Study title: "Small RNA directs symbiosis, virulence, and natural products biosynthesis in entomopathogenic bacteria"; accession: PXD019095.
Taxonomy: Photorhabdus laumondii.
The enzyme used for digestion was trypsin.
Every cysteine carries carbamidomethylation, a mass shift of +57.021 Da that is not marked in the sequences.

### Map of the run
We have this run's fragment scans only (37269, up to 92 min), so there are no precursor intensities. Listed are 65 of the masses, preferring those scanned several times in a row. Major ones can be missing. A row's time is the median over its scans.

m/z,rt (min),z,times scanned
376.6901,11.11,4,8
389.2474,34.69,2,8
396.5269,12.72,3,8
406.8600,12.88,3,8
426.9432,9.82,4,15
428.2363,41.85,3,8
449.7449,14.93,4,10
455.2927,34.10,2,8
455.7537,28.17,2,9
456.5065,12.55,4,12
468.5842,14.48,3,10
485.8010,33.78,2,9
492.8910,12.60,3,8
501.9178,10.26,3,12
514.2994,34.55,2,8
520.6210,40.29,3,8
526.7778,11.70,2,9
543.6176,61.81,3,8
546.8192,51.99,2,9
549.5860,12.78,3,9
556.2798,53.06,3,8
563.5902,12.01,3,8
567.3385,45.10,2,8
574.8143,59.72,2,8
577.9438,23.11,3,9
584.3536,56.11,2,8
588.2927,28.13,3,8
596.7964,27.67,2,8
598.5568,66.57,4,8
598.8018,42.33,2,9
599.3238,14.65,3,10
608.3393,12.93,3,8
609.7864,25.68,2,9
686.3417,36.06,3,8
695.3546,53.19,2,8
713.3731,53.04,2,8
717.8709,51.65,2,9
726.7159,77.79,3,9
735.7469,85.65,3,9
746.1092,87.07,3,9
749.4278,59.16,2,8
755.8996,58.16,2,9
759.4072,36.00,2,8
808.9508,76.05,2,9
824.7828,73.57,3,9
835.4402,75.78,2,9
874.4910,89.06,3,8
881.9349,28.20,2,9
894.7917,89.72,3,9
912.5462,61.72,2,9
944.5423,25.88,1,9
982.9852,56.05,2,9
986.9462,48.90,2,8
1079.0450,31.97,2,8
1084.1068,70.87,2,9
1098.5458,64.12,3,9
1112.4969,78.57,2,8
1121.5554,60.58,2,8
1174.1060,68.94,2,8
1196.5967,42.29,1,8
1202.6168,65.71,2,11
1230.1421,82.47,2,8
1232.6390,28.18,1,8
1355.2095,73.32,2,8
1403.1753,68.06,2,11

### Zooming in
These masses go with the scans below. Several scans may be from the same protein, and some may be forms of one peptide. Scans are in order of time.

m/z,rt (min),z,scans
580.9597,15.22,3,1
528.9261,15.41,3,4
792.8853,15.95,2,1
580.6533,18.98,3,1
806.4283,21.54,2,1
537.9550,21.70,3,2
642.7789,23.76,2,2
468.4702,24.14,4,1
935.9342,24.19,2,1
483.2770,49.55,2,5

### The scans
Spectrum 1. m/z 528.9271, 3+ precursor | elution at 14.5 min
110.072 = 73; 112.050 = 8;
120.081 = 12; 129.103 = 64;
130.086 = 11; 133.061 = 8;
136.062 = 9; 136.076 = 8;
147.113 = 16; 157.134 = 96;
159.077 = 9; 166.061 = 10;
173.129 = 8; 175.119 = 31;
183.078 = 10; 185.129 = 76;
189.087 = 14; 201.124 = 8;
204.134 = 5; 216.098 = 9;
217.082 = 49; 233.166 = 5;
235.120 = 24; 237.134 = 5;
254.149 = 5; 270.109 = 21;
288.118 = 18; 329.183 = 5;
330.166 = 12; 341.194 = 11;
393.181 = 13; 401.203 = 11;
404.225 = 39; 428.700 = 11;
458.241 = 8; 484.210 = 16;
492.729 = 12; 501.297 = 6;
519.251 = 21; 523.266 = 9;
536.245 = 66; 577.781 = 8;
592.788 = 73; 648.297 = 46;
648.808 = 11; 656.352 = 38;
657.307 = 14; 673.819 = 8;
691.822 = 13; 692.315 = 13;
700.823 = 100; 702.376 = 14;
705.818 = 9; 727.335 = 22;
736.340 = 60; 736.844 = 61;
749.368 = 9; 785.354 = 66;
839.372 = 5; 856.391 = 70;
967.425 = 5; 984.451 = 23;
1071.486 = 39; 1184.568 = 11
Possible sequences:
#1 IASELSQAHEDTQR | confident
Marked peaks:
imm H: 110.072
a2+: 157.134
internal AS: 159.077
internal LS-CO: 173.129
y1+: 175.119
b2+: 185.129
internal SE-CO: 189.087
internal LS: 201.124
internal SQ: 216.098
internal SE: 217.082
b3-H2O+: 254.149
internal ASE-H2O: 270.109
internal ASE: 288.118
internal LSQ: 329.183
internal SEL: 330.166
y6++: 393.181
b4+: 401.203
y3+: 404.225
y7++: 428.700
y8-NH3++: 484.210
y8++: 492.729
y4+: 519.251
y9++: 536.245
y10++: 592.788
y5+: 648.297
y11++: 657.307
y12-H2O++: 691.822
y12-NH3++: 692.315
y12++: 700.823
y13-H2O++: 727.335
y13++: 736.340
y13++ M+1: 736.844
y6+: 785.354
y7-NH3+: 839.372
y7+: 856.391
y8-NH3+: 967.425
y8+: 984.451
y9+: 1071.486
y10+: 1184.568

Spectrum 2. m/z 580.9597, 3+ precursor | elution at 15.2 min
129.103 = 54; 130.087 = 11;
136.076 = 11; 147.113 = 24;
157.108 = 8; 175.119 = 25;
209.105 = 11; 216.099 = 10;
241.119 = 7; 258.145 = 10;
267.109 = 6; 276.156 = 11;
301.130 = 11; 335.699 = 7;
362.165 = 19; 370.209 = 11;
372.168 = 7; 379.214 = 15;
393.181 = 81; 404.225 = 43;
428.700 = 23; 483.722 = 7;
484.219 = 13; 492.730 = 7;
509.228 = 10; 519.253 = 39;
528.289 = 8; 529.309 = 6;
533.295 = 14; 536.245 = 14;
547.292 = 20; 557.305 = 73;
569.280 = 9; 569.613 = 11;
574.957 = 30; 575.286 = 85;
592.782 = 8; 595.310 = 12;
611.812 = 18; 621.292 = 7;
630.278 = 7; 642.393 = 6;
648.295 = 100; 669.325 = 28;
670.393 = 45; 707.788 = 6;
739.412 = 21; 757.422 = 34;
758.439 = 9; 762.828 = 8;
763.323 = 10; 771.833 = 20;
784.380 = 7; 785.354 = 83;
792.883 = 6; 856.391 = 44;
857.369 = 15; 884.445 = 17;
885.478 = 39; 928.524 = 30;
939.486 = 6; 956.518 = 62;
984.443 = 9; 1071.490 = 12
Relative to scan 1, this peptide measures about 156.10 Da heavier. The peaks in common include scan 1's y6++, y7+, y7++, y8+, y8++, y9+, y9++ and y10++. Moved by the same mass: scan 1's b4+ to 557.305 (b5+ here).
Possible sequences:
#1 RIASELSQAHEDTQR | confident
Marked peaks:
y1-H2O+: 157.108
y1+: 175.119
internal AH: 209.105
internal SQ: 216.099
internal HE: 267.109
b6++: 335.699
b7-H2O++: 370.209
b7++: 379.214
y6++: 393.181
y3+: 404.225
y7++: 428.700
y8-H2O++: 483.722
y8-NH3++: 484.219
y8++: 492.730
y4+: 519.253
a5+: 529.309
y9++: 536.245
b10++: 547.292
b5+: 557.305
p-H2O+++: 574.957
p-NH3+++: 575.286
y10++: 592.782
b11++: 611.812
a6+: 642.393
y5+: 648.295
b12++: 669.325
b6+: 670.393
b7-H2O+: 739.412
b7+: 757.422
y6+: 785.354
y14++: 792.883
y7+: 856.391
b8+: 885.478
a9+: 928.524
b9-NH3+: 939.486
b9+: 956.518
y8+: 984.443
y9+: 1071.490

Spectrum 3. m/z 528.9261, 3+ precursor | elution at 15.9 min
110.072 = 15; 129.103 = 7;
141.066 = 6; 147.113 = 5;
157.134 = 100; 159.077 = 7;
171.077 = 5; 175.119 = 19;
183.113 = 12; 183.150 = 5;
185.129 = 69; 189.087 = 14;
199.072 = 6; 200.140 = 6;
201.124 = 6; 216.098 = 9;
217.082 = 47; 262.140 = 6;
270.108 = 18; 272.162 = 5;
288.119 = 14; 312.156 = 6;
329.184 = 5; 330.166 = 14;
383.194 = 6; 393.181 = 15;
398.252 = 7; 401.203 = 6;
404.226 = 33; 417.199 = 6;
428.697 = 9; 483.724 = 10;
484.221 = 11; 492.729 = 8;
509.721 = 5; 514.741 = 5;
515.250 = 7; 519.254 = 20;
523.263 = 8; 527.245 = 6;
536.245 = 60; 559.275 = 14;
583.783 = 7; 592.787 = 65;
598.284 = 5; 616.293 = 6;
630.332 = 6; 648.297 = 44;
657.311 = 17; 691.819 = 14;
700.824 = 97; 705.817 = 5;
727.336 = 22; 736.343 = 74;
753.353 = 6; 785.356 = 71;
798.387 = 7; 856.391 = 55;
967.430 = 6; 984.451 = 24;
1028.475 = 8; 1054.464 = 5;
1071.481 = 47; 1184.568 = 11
The same precursor as scan 1. Shared peaks include scan 1's y8++, y9+, y9++, y10+, y10++, y11++, y12++ and y13++.
Possible sequences:
#1 IASELSQAHEDTQR | confident
Marked peaks:
imm H: 110.072
internal AS-H2O: 141.066
a2+: 157.134
internal AS: 159.077
y1+: 175.119
internal LS-H2O: 183.113
b2+: 185.129
internal SE-CO: 189.087
internal SE-H2O: 199.072
internal LS: 201.124
internal SQ: 216.098
internal SE: 217.082
internal ASE-H2O: 270.108
b3+: 272.162
internal ASE: 288.119
internal SEL-H2O: 312.156
internal LSQ: 329.184
internal SEL: 330.166
b4-H2O+: 383.194
y6++: 393.181
b4+: 401.203
y3+: 404.226
internal SELS: 417.199
y7++: 428.697
y8-H2O++: 483.724
y8-NH3++: 484.221
y8++: 492.729
y4+: 519.254
y9-H2O++: 527.245
y9++: 536.245
y10-H2O++: 583.783
y10++: 592.787
y5+: 648.297
y11++: 657.311
y12-H2O++: 691.819
y12++: 700.824
y13-H2O++: 727.336
y13++: 736.343
y6+: 785.356
y7+: 856.391
y8-NH3+: 967.430
y8+: 984.451
y9-NH3+: 1054.464
y9+: 1071.481
y10+: 1184.568

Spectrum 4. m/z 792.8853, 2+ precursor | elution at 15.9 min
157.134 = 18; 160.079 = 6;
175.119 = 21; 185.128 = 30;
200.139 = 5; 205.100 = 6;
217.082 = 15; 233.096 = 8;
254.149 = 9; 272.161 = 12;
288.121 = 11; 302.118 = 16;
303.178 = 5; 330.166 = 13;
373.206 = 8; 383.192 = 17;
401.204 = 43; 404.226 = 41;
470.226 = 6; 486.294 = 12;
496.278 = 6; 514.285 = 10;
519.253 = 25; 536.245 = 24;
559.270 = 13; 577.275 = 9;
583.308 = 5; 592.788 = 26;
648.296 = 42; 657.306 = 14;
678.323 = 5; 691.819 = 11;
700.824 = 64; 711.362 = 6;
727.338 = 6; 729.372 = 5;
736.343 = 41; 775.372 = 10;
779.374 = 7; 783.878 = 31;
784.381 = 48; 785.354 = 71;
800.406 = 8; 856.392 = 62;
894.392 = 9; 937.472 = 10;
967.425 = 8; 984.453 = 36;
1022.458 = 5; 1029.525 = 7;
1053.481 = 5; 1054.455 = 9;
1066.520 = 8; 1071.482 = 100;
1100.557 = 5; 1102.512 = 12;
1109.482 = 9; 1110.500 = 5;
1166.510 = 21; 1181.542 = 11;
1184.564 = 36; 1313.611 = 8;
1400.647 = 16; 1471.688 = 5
The same neutral mass as scan 3, in a different charge state and at about the same time. The peaks in common include that scan's y8+, y9+, y9++, y10+, y10++, y11++, y12++ and y13++.
Possible sequences:
#1 IASELSQAHEDTQR | confident
Marked peaks:
a2+: 157.134
y1+: 175.119
b2+: 185.128
internal SE: 217.082
b3-H2O+: 254.149
b3+: 272.161
internal ASE: 288.121
y2+: 303.178
internal SEL: 330.166
a4+: 373.206
b4-H2O+: 383.192
b4+: 401.204
y3+: 404.226
a5+: 486.294
b5-H2O+: 496.278
b5+: 514.285
y4+: 519.253
y9++: 536.245
b6-H2O+: 583.308
y10++: 592.788
y5+: 648.296
y11++: 657.306
y12-H2O++: 691.819
y12++: 700.824
b7-H2O+: 711.362
y13-H2O++: 727.338
b7+: 729.372
y13++: 736.343
p-H2O++: 783.878
p-H2O++ M+1: 784.381
y6+: 785.354
y7+: 856.392
b9+: 937.472
y8-NH3+: 967.425
y8+: 984.453
y9-H2O+: 1053.481
y9-NH3+: 1054.455
b10+: 1066.520
y9+: 1071.482
b11+: 1181.542
y10+: 1184.564
y11+: 1313.611
y12+: 1400.647
y13+: 1471.688
Probable co-eluting peptide: MTSVGSQDTTGPM(ox)TR (2+, m/z 792.85): b2+ 233.096, y5+ 577.275, y6+ 678.323, y7+ 779.374, y8+ 894.392, y9+ 1022.458, y10+ 1109.482, y11+ 1166.510

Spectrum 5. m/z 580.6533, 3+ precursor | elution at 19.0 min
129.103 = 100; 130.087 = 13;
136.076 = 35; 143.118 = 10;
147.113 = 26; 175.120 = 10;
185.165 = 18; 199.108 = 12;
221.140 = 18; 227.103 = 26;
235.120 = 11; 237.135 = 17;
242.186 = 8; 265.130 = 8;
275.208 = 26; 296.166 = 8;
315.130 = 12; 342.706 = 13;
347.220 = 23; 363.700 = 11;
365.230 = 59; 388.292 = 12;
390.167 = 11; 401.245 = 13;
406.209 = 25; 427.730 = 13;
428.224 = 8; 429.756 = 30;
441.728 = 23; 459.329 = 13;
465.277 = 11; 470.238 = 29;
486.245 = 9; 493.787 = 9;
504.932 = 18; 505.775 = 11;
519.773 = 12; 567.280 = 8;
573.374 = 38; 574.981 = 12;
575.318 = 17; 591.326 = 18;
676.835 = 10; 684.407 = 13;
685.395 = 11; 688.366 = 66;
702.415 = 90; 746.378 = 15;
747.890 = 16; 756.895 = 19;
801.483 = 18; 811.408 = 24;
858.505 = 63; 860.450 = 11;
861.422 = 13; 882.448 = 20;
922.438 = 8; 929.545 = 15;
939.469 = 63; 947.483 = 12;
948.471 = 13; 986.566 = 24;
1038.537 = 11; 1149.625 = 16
Possible sequences:
#1 KVHPEYGAGVENALKK | confident
Marked peaks:
y1-H2O+: 129.103
y1-NH3+: 130.087
imm Y: 136.076
y1+: 147.113
internal PE-CO: 199.108
internal PE: 227.103
internal HP: 235.120
internal VH: 237.135
internal LK: 242.186
y2+: 275.208
b5++: 296.166
internal ENA: 315.130
y6-H2O++: 342.706
b3-H2O+: 347.220
b3+: 365.230
y3+: 388.292
internal PEY: 390.167
y7++: 401.245
b7++: 406.209
y8++: 429.756
b8++: 441.728
y4+: 459.329
y9++: 465.277
b9++: 470.238
y10++: 493.787
y14+++: 504.932
b10++: 519.773
y5+: 573.374
p-NH3+++: 574.981
y11++: 575.318
b5+: 591.326
b13++: 676.835
y6-H2O+: 684.407
y6-NH3+: 685.395
y13++: 688.366
y6+: 702.415
y14-H2O++: 747.890
y14++: 756.895
y7+: 801.483
b7+: 811.408
y8+: 858.505
b8+: 882.448
b9-NH3+: 922.438
y9+: 929.545
b9+: 939.469
y10+: 986.566
b10+: 1038.537
y11+: 1149.625

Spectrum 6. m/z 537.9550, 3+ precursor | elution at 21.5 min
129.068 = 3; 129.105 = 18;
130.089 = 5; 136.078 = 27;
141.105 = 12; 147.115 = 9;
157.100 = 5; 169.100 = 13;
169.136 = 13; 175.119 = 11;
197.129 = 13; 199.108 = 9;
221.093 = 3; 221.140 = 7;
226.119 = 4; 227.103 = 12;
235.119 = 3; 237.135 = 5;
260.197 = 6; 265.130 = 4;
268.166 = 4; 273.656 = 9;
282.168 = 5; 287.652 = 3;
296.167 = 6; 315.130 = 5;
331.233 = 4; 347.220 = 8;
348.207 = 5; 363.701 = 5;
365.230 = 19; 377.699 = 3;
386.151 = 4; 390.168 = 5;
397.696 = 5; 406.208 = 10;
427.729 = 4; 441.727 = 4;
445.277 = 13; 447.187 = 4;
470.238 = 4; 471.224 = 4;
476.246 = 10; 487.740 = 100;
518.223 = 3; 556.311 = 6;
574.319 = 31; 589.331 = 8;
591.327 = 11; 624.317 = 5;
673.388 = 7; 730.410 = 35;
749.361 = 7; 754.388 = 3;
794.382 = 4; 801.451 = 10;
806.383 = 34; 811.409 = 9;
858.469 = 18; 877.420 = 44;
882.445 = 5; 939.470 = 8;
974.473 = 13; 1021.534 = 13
Compared with scan 5, the neutral mass is about 128.09 Da lighter. Recurring here: scan 5's b5++, b7+, b7++, b8+, b8++, b9+, b9++ and y1+. Moved by the same mass: that scan's y3+ to 260.197 (y2+ here), y4+ to 331.233 (y3+ here), y5+ to 445.277 (y4+ here), y6+ to 574.319 (y5+ here), y7+ to 673.388 (y6+ here).
Possible sequences:
#1 KVHPEYGAGVENALK | confident
Marked peaks:
internal GA: 129.068
y1-H2O+: 129.105
y1-NH3+: 130.089
imm Y: 136.078
y1+: 147.115
internal GV: 157.100
internal PE-CO: 199.108
internal YG: 221.093
internal PE: 227.103
internal HP: 235.119
internal VH: 237.135
y2+: 260.197
b5-NH3++: 287.652
b5++: 296.167
internal ENA: 315.130
y3+: 331.233
b3-H2O+: 347.220
b3-NH3+: 348.207
b3+: 365.230
b6++: 377.699
internal PEY: 390.168
b7-NH3++: 397.696
b7++: 406.208
b8++: 441.727
y4+: 445.277
internal PEYG: 447.187
b9++: 470.238
internal PEYGA: 518.223
y5-H2O+: 556.311
y5+: 574.319
b5+: 591.327
y12++: 624.317
y6+: 673.388
y7+: 730.410
b6+: 754.388
b7-NH3+: 794.382
y8+: 801.451
b7+: 811.409
y9+: 858.469
b8+: 882.445
b9+: 939.470
y10+: 1021.534
Probable co-eluting peptide: VPAGCLSVDR (2+, m/z 537.28): y1+ 175.119, b2+ 197.129, b3+ 268.166, y4+ 476.246, y5+ 589.331, y6+ 749.361, y7+ 806.383, y8+ 877.420, y9+ 974.473

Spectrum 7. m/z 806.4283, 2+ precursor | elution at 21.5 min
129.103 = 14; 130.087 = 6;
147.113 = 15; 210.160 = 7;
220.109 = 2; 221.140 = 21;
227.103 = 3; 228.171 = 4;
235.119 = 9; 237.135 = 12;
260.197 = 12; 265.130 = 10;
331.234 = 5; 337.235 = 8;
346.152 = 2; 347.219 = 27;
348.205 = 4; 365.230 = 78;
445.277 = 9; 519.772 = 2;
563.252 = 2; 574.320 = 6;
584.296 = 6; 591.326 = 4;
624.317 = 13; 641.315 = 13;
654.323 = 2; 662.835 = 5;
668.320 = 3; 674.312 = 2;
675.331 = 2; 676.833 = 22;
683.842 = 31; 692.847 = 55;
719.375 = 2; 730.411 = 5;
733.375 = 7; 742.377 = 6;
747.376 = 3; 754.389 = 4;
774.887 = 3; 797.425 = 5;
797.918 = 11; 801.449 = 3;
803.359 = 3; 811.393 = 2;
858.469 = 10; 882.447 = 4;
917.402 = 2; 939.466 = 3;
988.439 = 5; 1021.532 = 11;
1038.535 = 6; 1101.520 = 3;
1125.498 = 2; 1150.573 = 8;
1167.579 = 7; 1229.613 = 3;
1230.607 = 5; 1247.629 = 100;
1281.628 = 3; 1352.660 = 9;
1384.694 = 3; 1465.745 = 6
Same neutral mass as scan 6, in a different charge state and at about the same time. Recurring here: scan 6's y3+, y4+, y5+, y7+, y8+, y9+, y10+ and y12++.
Possible sequences:
#1 KVHPEYGAGVENALK | confident
Marked peaks:
y1-H2O+: 129.103
y1-NH3+: 130.087
y1+: 147.113
b2-H2O+: 210.160
internal PE: 227.103
b2+: 228.171
internal HP: 235.119
internal VH: 237.135
y2+: 260.197
y3+: 331.234
a3+: 337.235
b3-H2O+: 347.219
b3-NH3+: 348.205
b3+: 365.230
y4+: 445.277
b10++: 519.772
y5+: 574.320
b11++: 584.296
b5+: 591.326
y12++: 624.317
b12++: 641.315
b13-NH3++: 668.320
b13++: 676.833
y13-H2O++: 683.842
y13++: 692.847
y7+: 730.411
b14++: 733.375
y14++: 742.377
b6+: 754.389
p-H2O++: 797.425
p-NH3++: 797.918
y8+: 801.449
y9+: 858.469
b8+: 882.447
b9+: 939.466
y10+: 1021.532
b10+: 1038.535
y11+: 1150.573
b11+: 1167.579
y12-H2O+: 1229.613
y12-NH3+: 1230.607
y12+: 1247.629
b12+: 1281.628
b13+: 1352.660
y13+: 1384.694
b14+: 1465.745

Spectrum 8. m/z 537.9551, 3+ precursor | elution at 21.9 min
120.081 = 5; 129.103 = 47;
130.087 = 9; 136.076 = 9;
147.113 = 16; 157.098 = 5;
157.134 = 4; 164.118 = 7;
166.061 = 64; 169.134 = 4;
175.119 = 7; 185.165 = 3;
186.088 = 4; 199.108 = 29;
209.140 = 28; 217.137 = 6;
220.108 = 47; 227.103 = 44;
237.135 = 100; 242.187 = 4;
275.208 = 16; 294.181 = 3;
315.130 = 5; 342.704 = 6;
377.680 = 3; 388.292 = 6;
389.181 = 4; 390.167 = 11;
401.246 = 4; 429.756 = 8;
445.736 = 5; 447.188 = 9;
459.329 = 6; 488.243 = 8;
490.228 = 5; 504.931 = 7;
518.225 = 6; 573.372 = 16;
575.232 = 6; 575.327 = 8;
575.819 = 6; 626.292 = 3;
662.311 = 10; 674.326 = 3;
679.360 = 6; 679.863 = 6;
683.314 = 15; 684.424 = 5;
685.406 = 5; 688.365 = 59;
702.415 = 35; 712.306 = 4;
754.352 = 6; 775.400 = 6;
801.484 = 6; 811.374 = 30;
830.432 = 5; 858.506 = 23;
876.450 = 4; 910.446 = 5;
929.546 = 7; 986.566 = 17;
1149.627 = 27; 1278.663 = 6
Against scan 5, this peptide measures about 128.09 Da lighter. Shared peaks include scan 5's y7++, y8+, y8++, y9+, y10+, y11+, y13++ and y14+++. Moved by the same mass, divided by the ion's charge: scan 5's b3+ to 237.135 (b2+ here), b7+ to 683.314 (b6+ here), b8+ to 754.352 (b7+ here), b8++ to 377.680 (b7++ here), b9+ to 811.374 (b8+ here).
Possible sequences:
#1 VHPEYGAGVENALKK | confident
Marked peaks:
y1-H2O+: 129.103
y1-NH3+: 130.087
imm Y: 136.076
y1+: 147.113
internal GV: 157.098
internal NA: 186.088
internal PE-CO: 199.108
a2+: 209.140
internal PE: 227.103
b2+: 237.135
internal LK: 242.187
y2+: 275.208
internal ENA: 315.130
y6-H2O++: 342.704
b7++: 377.680
y3+: 388.292
internal PEY: 390.167
y7++: 401.246
y8++: 429.756
internal PEYG: 447.188
y4+: 459.329
y14+++: 504.931
internal PEYGA: 518.225
y5+: 573.372
b5+: 626.292
y13-H2O++: 679.360
y13-H2O++ M+1: 679.863
b6+: 683.314
y13++: 688.365
y6+: 702.415
b7+: 754.352
y7+: 801.484
b8+: 811.374
y8+: 858.506
b9+: 910.446
y9+: 929.546
y10+: 986.566
y11+: 1149.627
y12+: 1278.663

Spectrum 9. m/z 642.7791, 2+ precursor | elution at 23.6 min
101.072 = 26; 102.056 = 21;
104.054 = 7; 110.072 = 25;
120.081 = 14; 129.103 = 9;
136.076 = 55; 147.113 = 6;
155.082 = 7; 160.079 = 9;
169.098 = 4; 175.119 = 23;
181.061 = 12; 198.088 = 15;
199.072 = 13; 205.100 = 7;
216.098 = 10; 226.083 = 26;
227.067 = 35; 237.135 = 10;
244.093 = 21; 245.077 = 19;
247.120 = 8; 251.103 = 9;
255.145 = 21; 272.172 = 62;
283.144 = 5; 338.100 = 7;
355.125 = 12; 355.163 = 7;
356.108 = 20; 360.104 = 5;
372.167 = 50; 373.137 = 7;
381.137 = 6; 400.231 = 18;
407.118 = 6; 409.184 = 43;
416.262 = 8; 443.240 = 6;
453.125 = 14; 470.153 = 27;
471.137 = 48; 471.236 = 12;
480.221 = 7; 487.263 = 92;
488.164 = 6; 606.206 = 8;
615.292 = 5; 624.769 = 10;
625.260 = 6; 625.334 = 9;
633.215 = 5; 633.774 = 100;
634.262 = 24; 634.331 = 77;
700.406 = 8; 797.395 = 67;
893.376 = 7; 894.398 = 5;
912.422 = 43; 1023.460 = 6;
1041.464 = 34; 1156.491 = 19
Possible sequences:
#1 QDEDYFSQPR | confident
Marked peaks:
a1+: 101.072
imm E: 102.056
imm F: 120.081
imm Y: 136.076
y1+: 175.119
a2+: 216.098
b2-H2O+: 226.083
b2-NH3+: 227.067
b2+: 244.093
internal DE: 245.077
y2-NH3+: 255.145
y2+: 272.172
b3-H2O+: 355.125
b3-NH3+: 356.108
internal DED: 360.104
b3+: 373.137
y3+: 400.231
b4-H2O+: 470.153
b4-NH3+: 471.137
y4+: 487.263
b4+: 488.164
b5-H2O+: 633.215
p-H2O++: 633.774
p-NH3++: 634.262
y5+: 634.331
y6+: 797.395
y7+: 912.422
y8-H2O+: 1023.460
y8+: 1041.464
y9+: 1156.491

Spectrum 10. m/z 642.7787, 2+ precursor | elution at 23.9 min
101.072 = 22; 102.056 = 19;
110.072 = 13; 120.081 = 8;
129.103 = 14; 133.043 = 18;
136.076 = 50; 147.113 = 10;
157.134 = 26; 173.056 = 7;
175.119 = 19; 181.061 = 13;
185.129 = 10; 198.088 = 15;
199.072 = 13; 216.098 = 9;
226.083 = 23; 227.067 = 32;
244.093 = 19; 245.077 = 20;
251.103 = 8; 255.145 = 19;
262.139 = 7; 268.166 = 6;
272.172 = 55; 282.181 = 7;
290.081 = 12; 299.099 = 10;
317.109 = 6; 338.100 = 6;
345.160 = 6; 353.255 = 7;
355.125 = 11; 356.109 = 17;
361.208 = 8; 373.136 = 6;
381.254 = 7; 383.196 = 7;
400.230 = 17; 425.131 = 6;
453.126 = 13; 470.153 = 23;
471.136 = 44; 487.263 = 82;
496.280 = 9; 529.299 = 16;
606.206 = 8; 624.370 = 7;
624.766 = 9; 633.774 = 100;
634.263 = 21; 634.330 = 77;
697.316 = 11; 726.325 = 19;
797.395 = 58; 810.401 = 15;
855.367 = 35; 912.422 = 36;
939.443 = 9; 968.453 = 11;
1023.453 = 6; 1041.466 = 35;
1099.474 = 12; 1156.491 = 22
The same precursor as scan 9 and at about the same time. Recurring here: scan 9's y2+, y3+, y4+, y5+, y6+, y7+, y8+ and y9+.
Possible sequences:
#1 QDEDYFSQPR | confident
Marked peaks:
a1+: 101.072
imm E: 102.056
imm F: 120.081
imm Y: 136.076
y1+: 175.119
a2+: 216.098
b2-H2O+: 226.083
b2-NH3+: 227.067
b2+: 244.093
internal DE: 245.077
y2-NH3+: 255.145
y2+: 272.172
b3-H2O+: 355.125
b3-NH3+: 356.109
b3+: 373.136
y3+: 400.230
b4-H2O+: 470.153
b4-NH3+: 471.136
y4+: 487.263
p-H2O++: 633.774
p-NH3++: 634.263
y5+: 634.330
y6+: 797.395
y7+: 912.422
y8-H2O+: 1023.453
y8+: 1041.466
y9+: 1156.491
Probable co-eluting peptide: ALCEINSDAYK (2+, m/z 642.30): y1+ 147.113, b2+ 185.129, b3+ 345.160, y6+ 697.316, y7+ 810.401, y8+ 939.443, y9+ 1099.474

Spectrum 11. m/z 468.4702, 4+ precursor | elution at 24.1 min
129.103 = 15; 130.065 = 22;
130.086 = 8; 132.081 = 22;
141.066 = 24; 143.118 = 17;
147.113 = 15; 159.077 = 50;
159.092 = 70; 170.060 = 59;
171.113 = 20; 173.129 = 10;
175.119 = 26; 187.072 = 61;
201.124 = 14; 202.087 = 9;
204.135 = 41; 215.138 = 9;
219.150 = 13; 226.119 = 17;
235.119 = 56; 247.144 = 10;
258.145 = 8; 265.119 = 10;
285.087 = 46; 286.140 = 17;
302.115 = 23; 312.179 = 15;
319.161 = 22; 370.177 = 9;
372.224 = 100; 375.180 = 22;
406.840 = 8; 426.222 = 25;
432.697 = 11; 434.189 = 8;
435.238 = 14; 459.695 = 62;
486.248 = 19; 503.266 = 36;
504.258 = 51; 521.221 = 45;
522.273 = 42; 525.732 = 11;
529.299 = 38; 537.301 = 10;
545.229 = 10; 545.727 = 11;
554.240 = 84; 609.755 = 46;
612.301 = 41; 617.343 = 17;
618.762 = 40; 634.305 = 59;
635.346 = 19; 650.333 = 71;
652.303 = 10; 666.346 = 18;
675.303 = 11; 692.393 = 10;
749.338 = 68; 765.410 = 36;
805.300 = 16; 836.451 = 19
Possible sequences:
#1 HPSLSLEGDADHWNHR | confident
Marked peaks:
internal EG-CO: 159.077
imm W: 159.092
internal SL-CO: 173.129
y1+: 175.119
internal EG: 187.072
internal SL: 201.124
b2+: 235.119
y2+: 312.179
y5++: 375.180
y3+: 426.222
y6++: 432.697
b4+: 435.238
y7-NH3++: 459.695
b5+: 522.273
y8++: 525.732
y9-H2O++: 545.229
y9-NH3++: 545.727
y9++: 554.240
y10-H2O++: 609.755
y4+: 612.301
b6-H2O+: 617.343
y10++: 618.762
b6+: 635.346
y11++: 675.303
Probable co-eluting peptide: WDISDDGK (2+, m/z 468.21): y1+ 147.113, y2+ 204.135, b2+ 302.115, y3+ 319.161, y4+ 434.189, y5+ 521.221, y6+ 634.305, y7+ 749.338

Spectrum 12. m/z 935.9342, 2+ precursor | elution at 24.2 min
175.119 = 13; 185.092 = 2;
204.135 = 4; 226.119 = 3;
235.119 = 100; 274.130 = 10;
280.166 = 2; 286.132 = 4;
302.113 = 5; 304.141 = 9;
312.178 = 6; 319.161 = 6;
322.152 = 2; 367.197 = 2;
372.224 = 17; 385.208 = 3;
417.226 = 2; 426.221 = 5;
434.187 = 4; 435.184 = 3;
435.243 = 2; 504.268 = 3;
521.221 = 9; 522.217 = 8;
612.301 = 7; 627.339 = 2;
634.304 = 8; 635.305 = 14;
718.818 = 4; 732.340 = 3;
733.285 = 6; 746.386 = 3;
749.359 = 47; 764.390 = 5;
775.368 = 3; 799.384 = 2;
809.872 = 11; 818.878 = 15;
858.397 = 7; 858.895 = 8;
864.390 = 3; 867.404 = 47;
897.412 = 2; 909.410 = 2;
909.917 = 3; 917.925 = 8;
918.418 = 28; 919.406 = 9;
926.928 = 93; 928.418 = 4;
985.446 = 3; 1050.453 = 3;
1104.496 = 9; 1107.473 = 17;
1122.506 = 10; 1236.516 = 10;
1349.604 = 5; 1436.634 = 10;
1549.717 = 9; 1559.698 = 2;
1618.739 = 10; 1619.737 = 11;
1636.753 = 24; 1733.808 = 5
The same neutral mass as scan 11, in a different charge state and at about the same time. Shared peaks include that scan's b2+, y1+, y2+, y3+ and y4+.
Possible sequences:
#1 HPSLSLEGDADHWNHR | confident
Marked peaks:
y1+: 175.119
internal PS: 185.092
b2+: 235.119
b3-H2O+: 304.141
y2+: 312.178
b3+: 322.152
internal PSLS: 385.208
b4-H2O+: 417.226
y3+: 426.221
y4+: 612.301
internal PSLSLE: 627.339
y12++: 718.818
y5-NH3+: 732.340
b7-H2O+: 746.386
y5+: 749.359
b7+: 764.390
y13++: 775.368
y14-H2O++: 809.872
y14++: 818.878
y15-H2O++: 858.397
y15-NH3++: 858.895
y6+: 864.390
y15++: 867.404
p-H2O++: 926.928
y8+: 1050.453
b11-H2O+: 1104.496
y9+: 1107.473
b11+: 1122.506
y10+: 1236.516
y11+: 1349.604
y12+: 1436.634
y13+: 1549.717
b14+: 1559.698
y14-H2O+: 1618.739
y14-NH3+: 1619.737
y14+: 1636.753
y15+: 1733.808

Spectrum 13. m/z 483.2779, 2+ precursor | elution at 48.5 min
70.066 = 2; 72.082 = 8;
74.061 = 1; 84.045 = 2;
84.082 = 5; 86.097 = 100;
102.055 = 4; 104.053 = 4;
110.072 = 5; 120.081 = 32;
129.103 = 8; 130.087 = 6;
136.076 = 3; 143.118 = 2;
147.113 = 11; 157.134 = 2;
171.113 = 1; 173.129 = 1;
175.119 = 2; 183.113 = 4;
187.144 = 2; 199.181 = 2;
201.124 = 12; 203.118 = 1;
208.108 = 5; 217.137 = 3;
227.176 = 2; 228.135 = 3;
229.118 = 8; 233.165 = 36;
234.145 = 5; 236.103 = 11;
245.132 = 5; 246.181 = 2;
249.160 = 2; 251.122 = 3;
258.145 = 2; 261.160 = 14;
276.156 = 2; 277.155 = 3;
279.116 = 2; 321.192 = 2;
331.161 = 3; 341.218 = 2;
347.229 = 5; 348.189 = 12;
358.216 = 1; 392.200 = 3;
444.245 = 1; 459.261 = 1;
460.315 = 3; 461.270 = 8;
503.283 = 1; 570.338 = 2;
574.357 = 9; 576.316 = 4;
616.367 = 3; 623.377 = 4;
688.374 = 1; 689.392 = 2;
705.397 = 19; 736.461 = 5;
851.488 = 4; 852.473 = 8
Possible sequences:
#1 LFMLINSK | confident
Marked peaks:
imm K-NH3: 84.082
imm L/I: 86.097
imm M: 104.053
imm F: 120.081
y1-H2O+: 129.103
y1-NH3+: 130.087
y1+: 147.113
internal LI-CO: 199.181
internal ML-CO: 217.137
internal LI: 227.176
internal IN: 228.135
a2+: 233.165
y2+: 234.145
internal ML: 245.132
internal FM-CO: 251.122
b2+: 261.160
internal FM: 279.116
y3-NH3+: 331.161
internal LIN: 341.218
y3+: 348.189
internal MLI: 358.216
b3+: 392.200
y4-NH3+: 444.245
y4+: 461.270
y5+: 574.357
y6-NH3+: 688.374
y6+: 705.397
y7+: 852.473
Probable co-eluting peptide: LDLYITVK (2+, m/z 482.79): b2+ 229.118, y2+ 246.181, y3+ 347.229, y4+ 460.315, y5+ 623.377, y6+ 736.461, y7+ 851.488

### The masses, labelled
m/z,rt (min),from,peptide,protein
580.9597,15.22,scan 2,RIASELSQAHEDTQR,Catalase (A0A6L9JQA5)
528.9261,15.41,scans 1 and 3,IASELSQAHEDTQR,Catalase (A0A6L9JQA5)
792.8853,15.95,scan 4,IASELSQAHEDTQR,Catalase (A0A6L9JQA5)
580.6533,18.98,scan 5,KVHPEYGAGVENALKK,Catalase (A0A6L9JQA5)
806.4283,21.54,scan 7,KVHPEYGAGVENALK,Catalase (A0A6L9JQA5)
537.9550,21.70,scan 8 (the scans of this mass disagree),VHPEYGAGVENALKK,Catalase (A0A6L9JQA5)
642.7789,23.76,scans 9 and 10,QDEDYFSQPR,Catalase (A0A6L9JQA5)
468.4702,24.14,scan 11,HPSLSLEGDADHWNHR,Catalase (A0A6L9JQA5)
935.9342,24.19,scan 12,HPSLSLEGDADHWNHR,Catalase (A0A6L9JQA5)
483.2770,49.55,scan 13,LFMLINSK,Catalase (A0A6L9JQA5)

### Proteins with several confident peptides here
- Scans 1, 2, 3, 4, 5, 6, 7, 8, 9, 10, 11, 12 and 13: 8 peptides of Catalase (GPY51_13850, A0A6L9JQA5). These scans cover residues 398-423, 425-432, 440-454 and 462-477 of its 480 residues.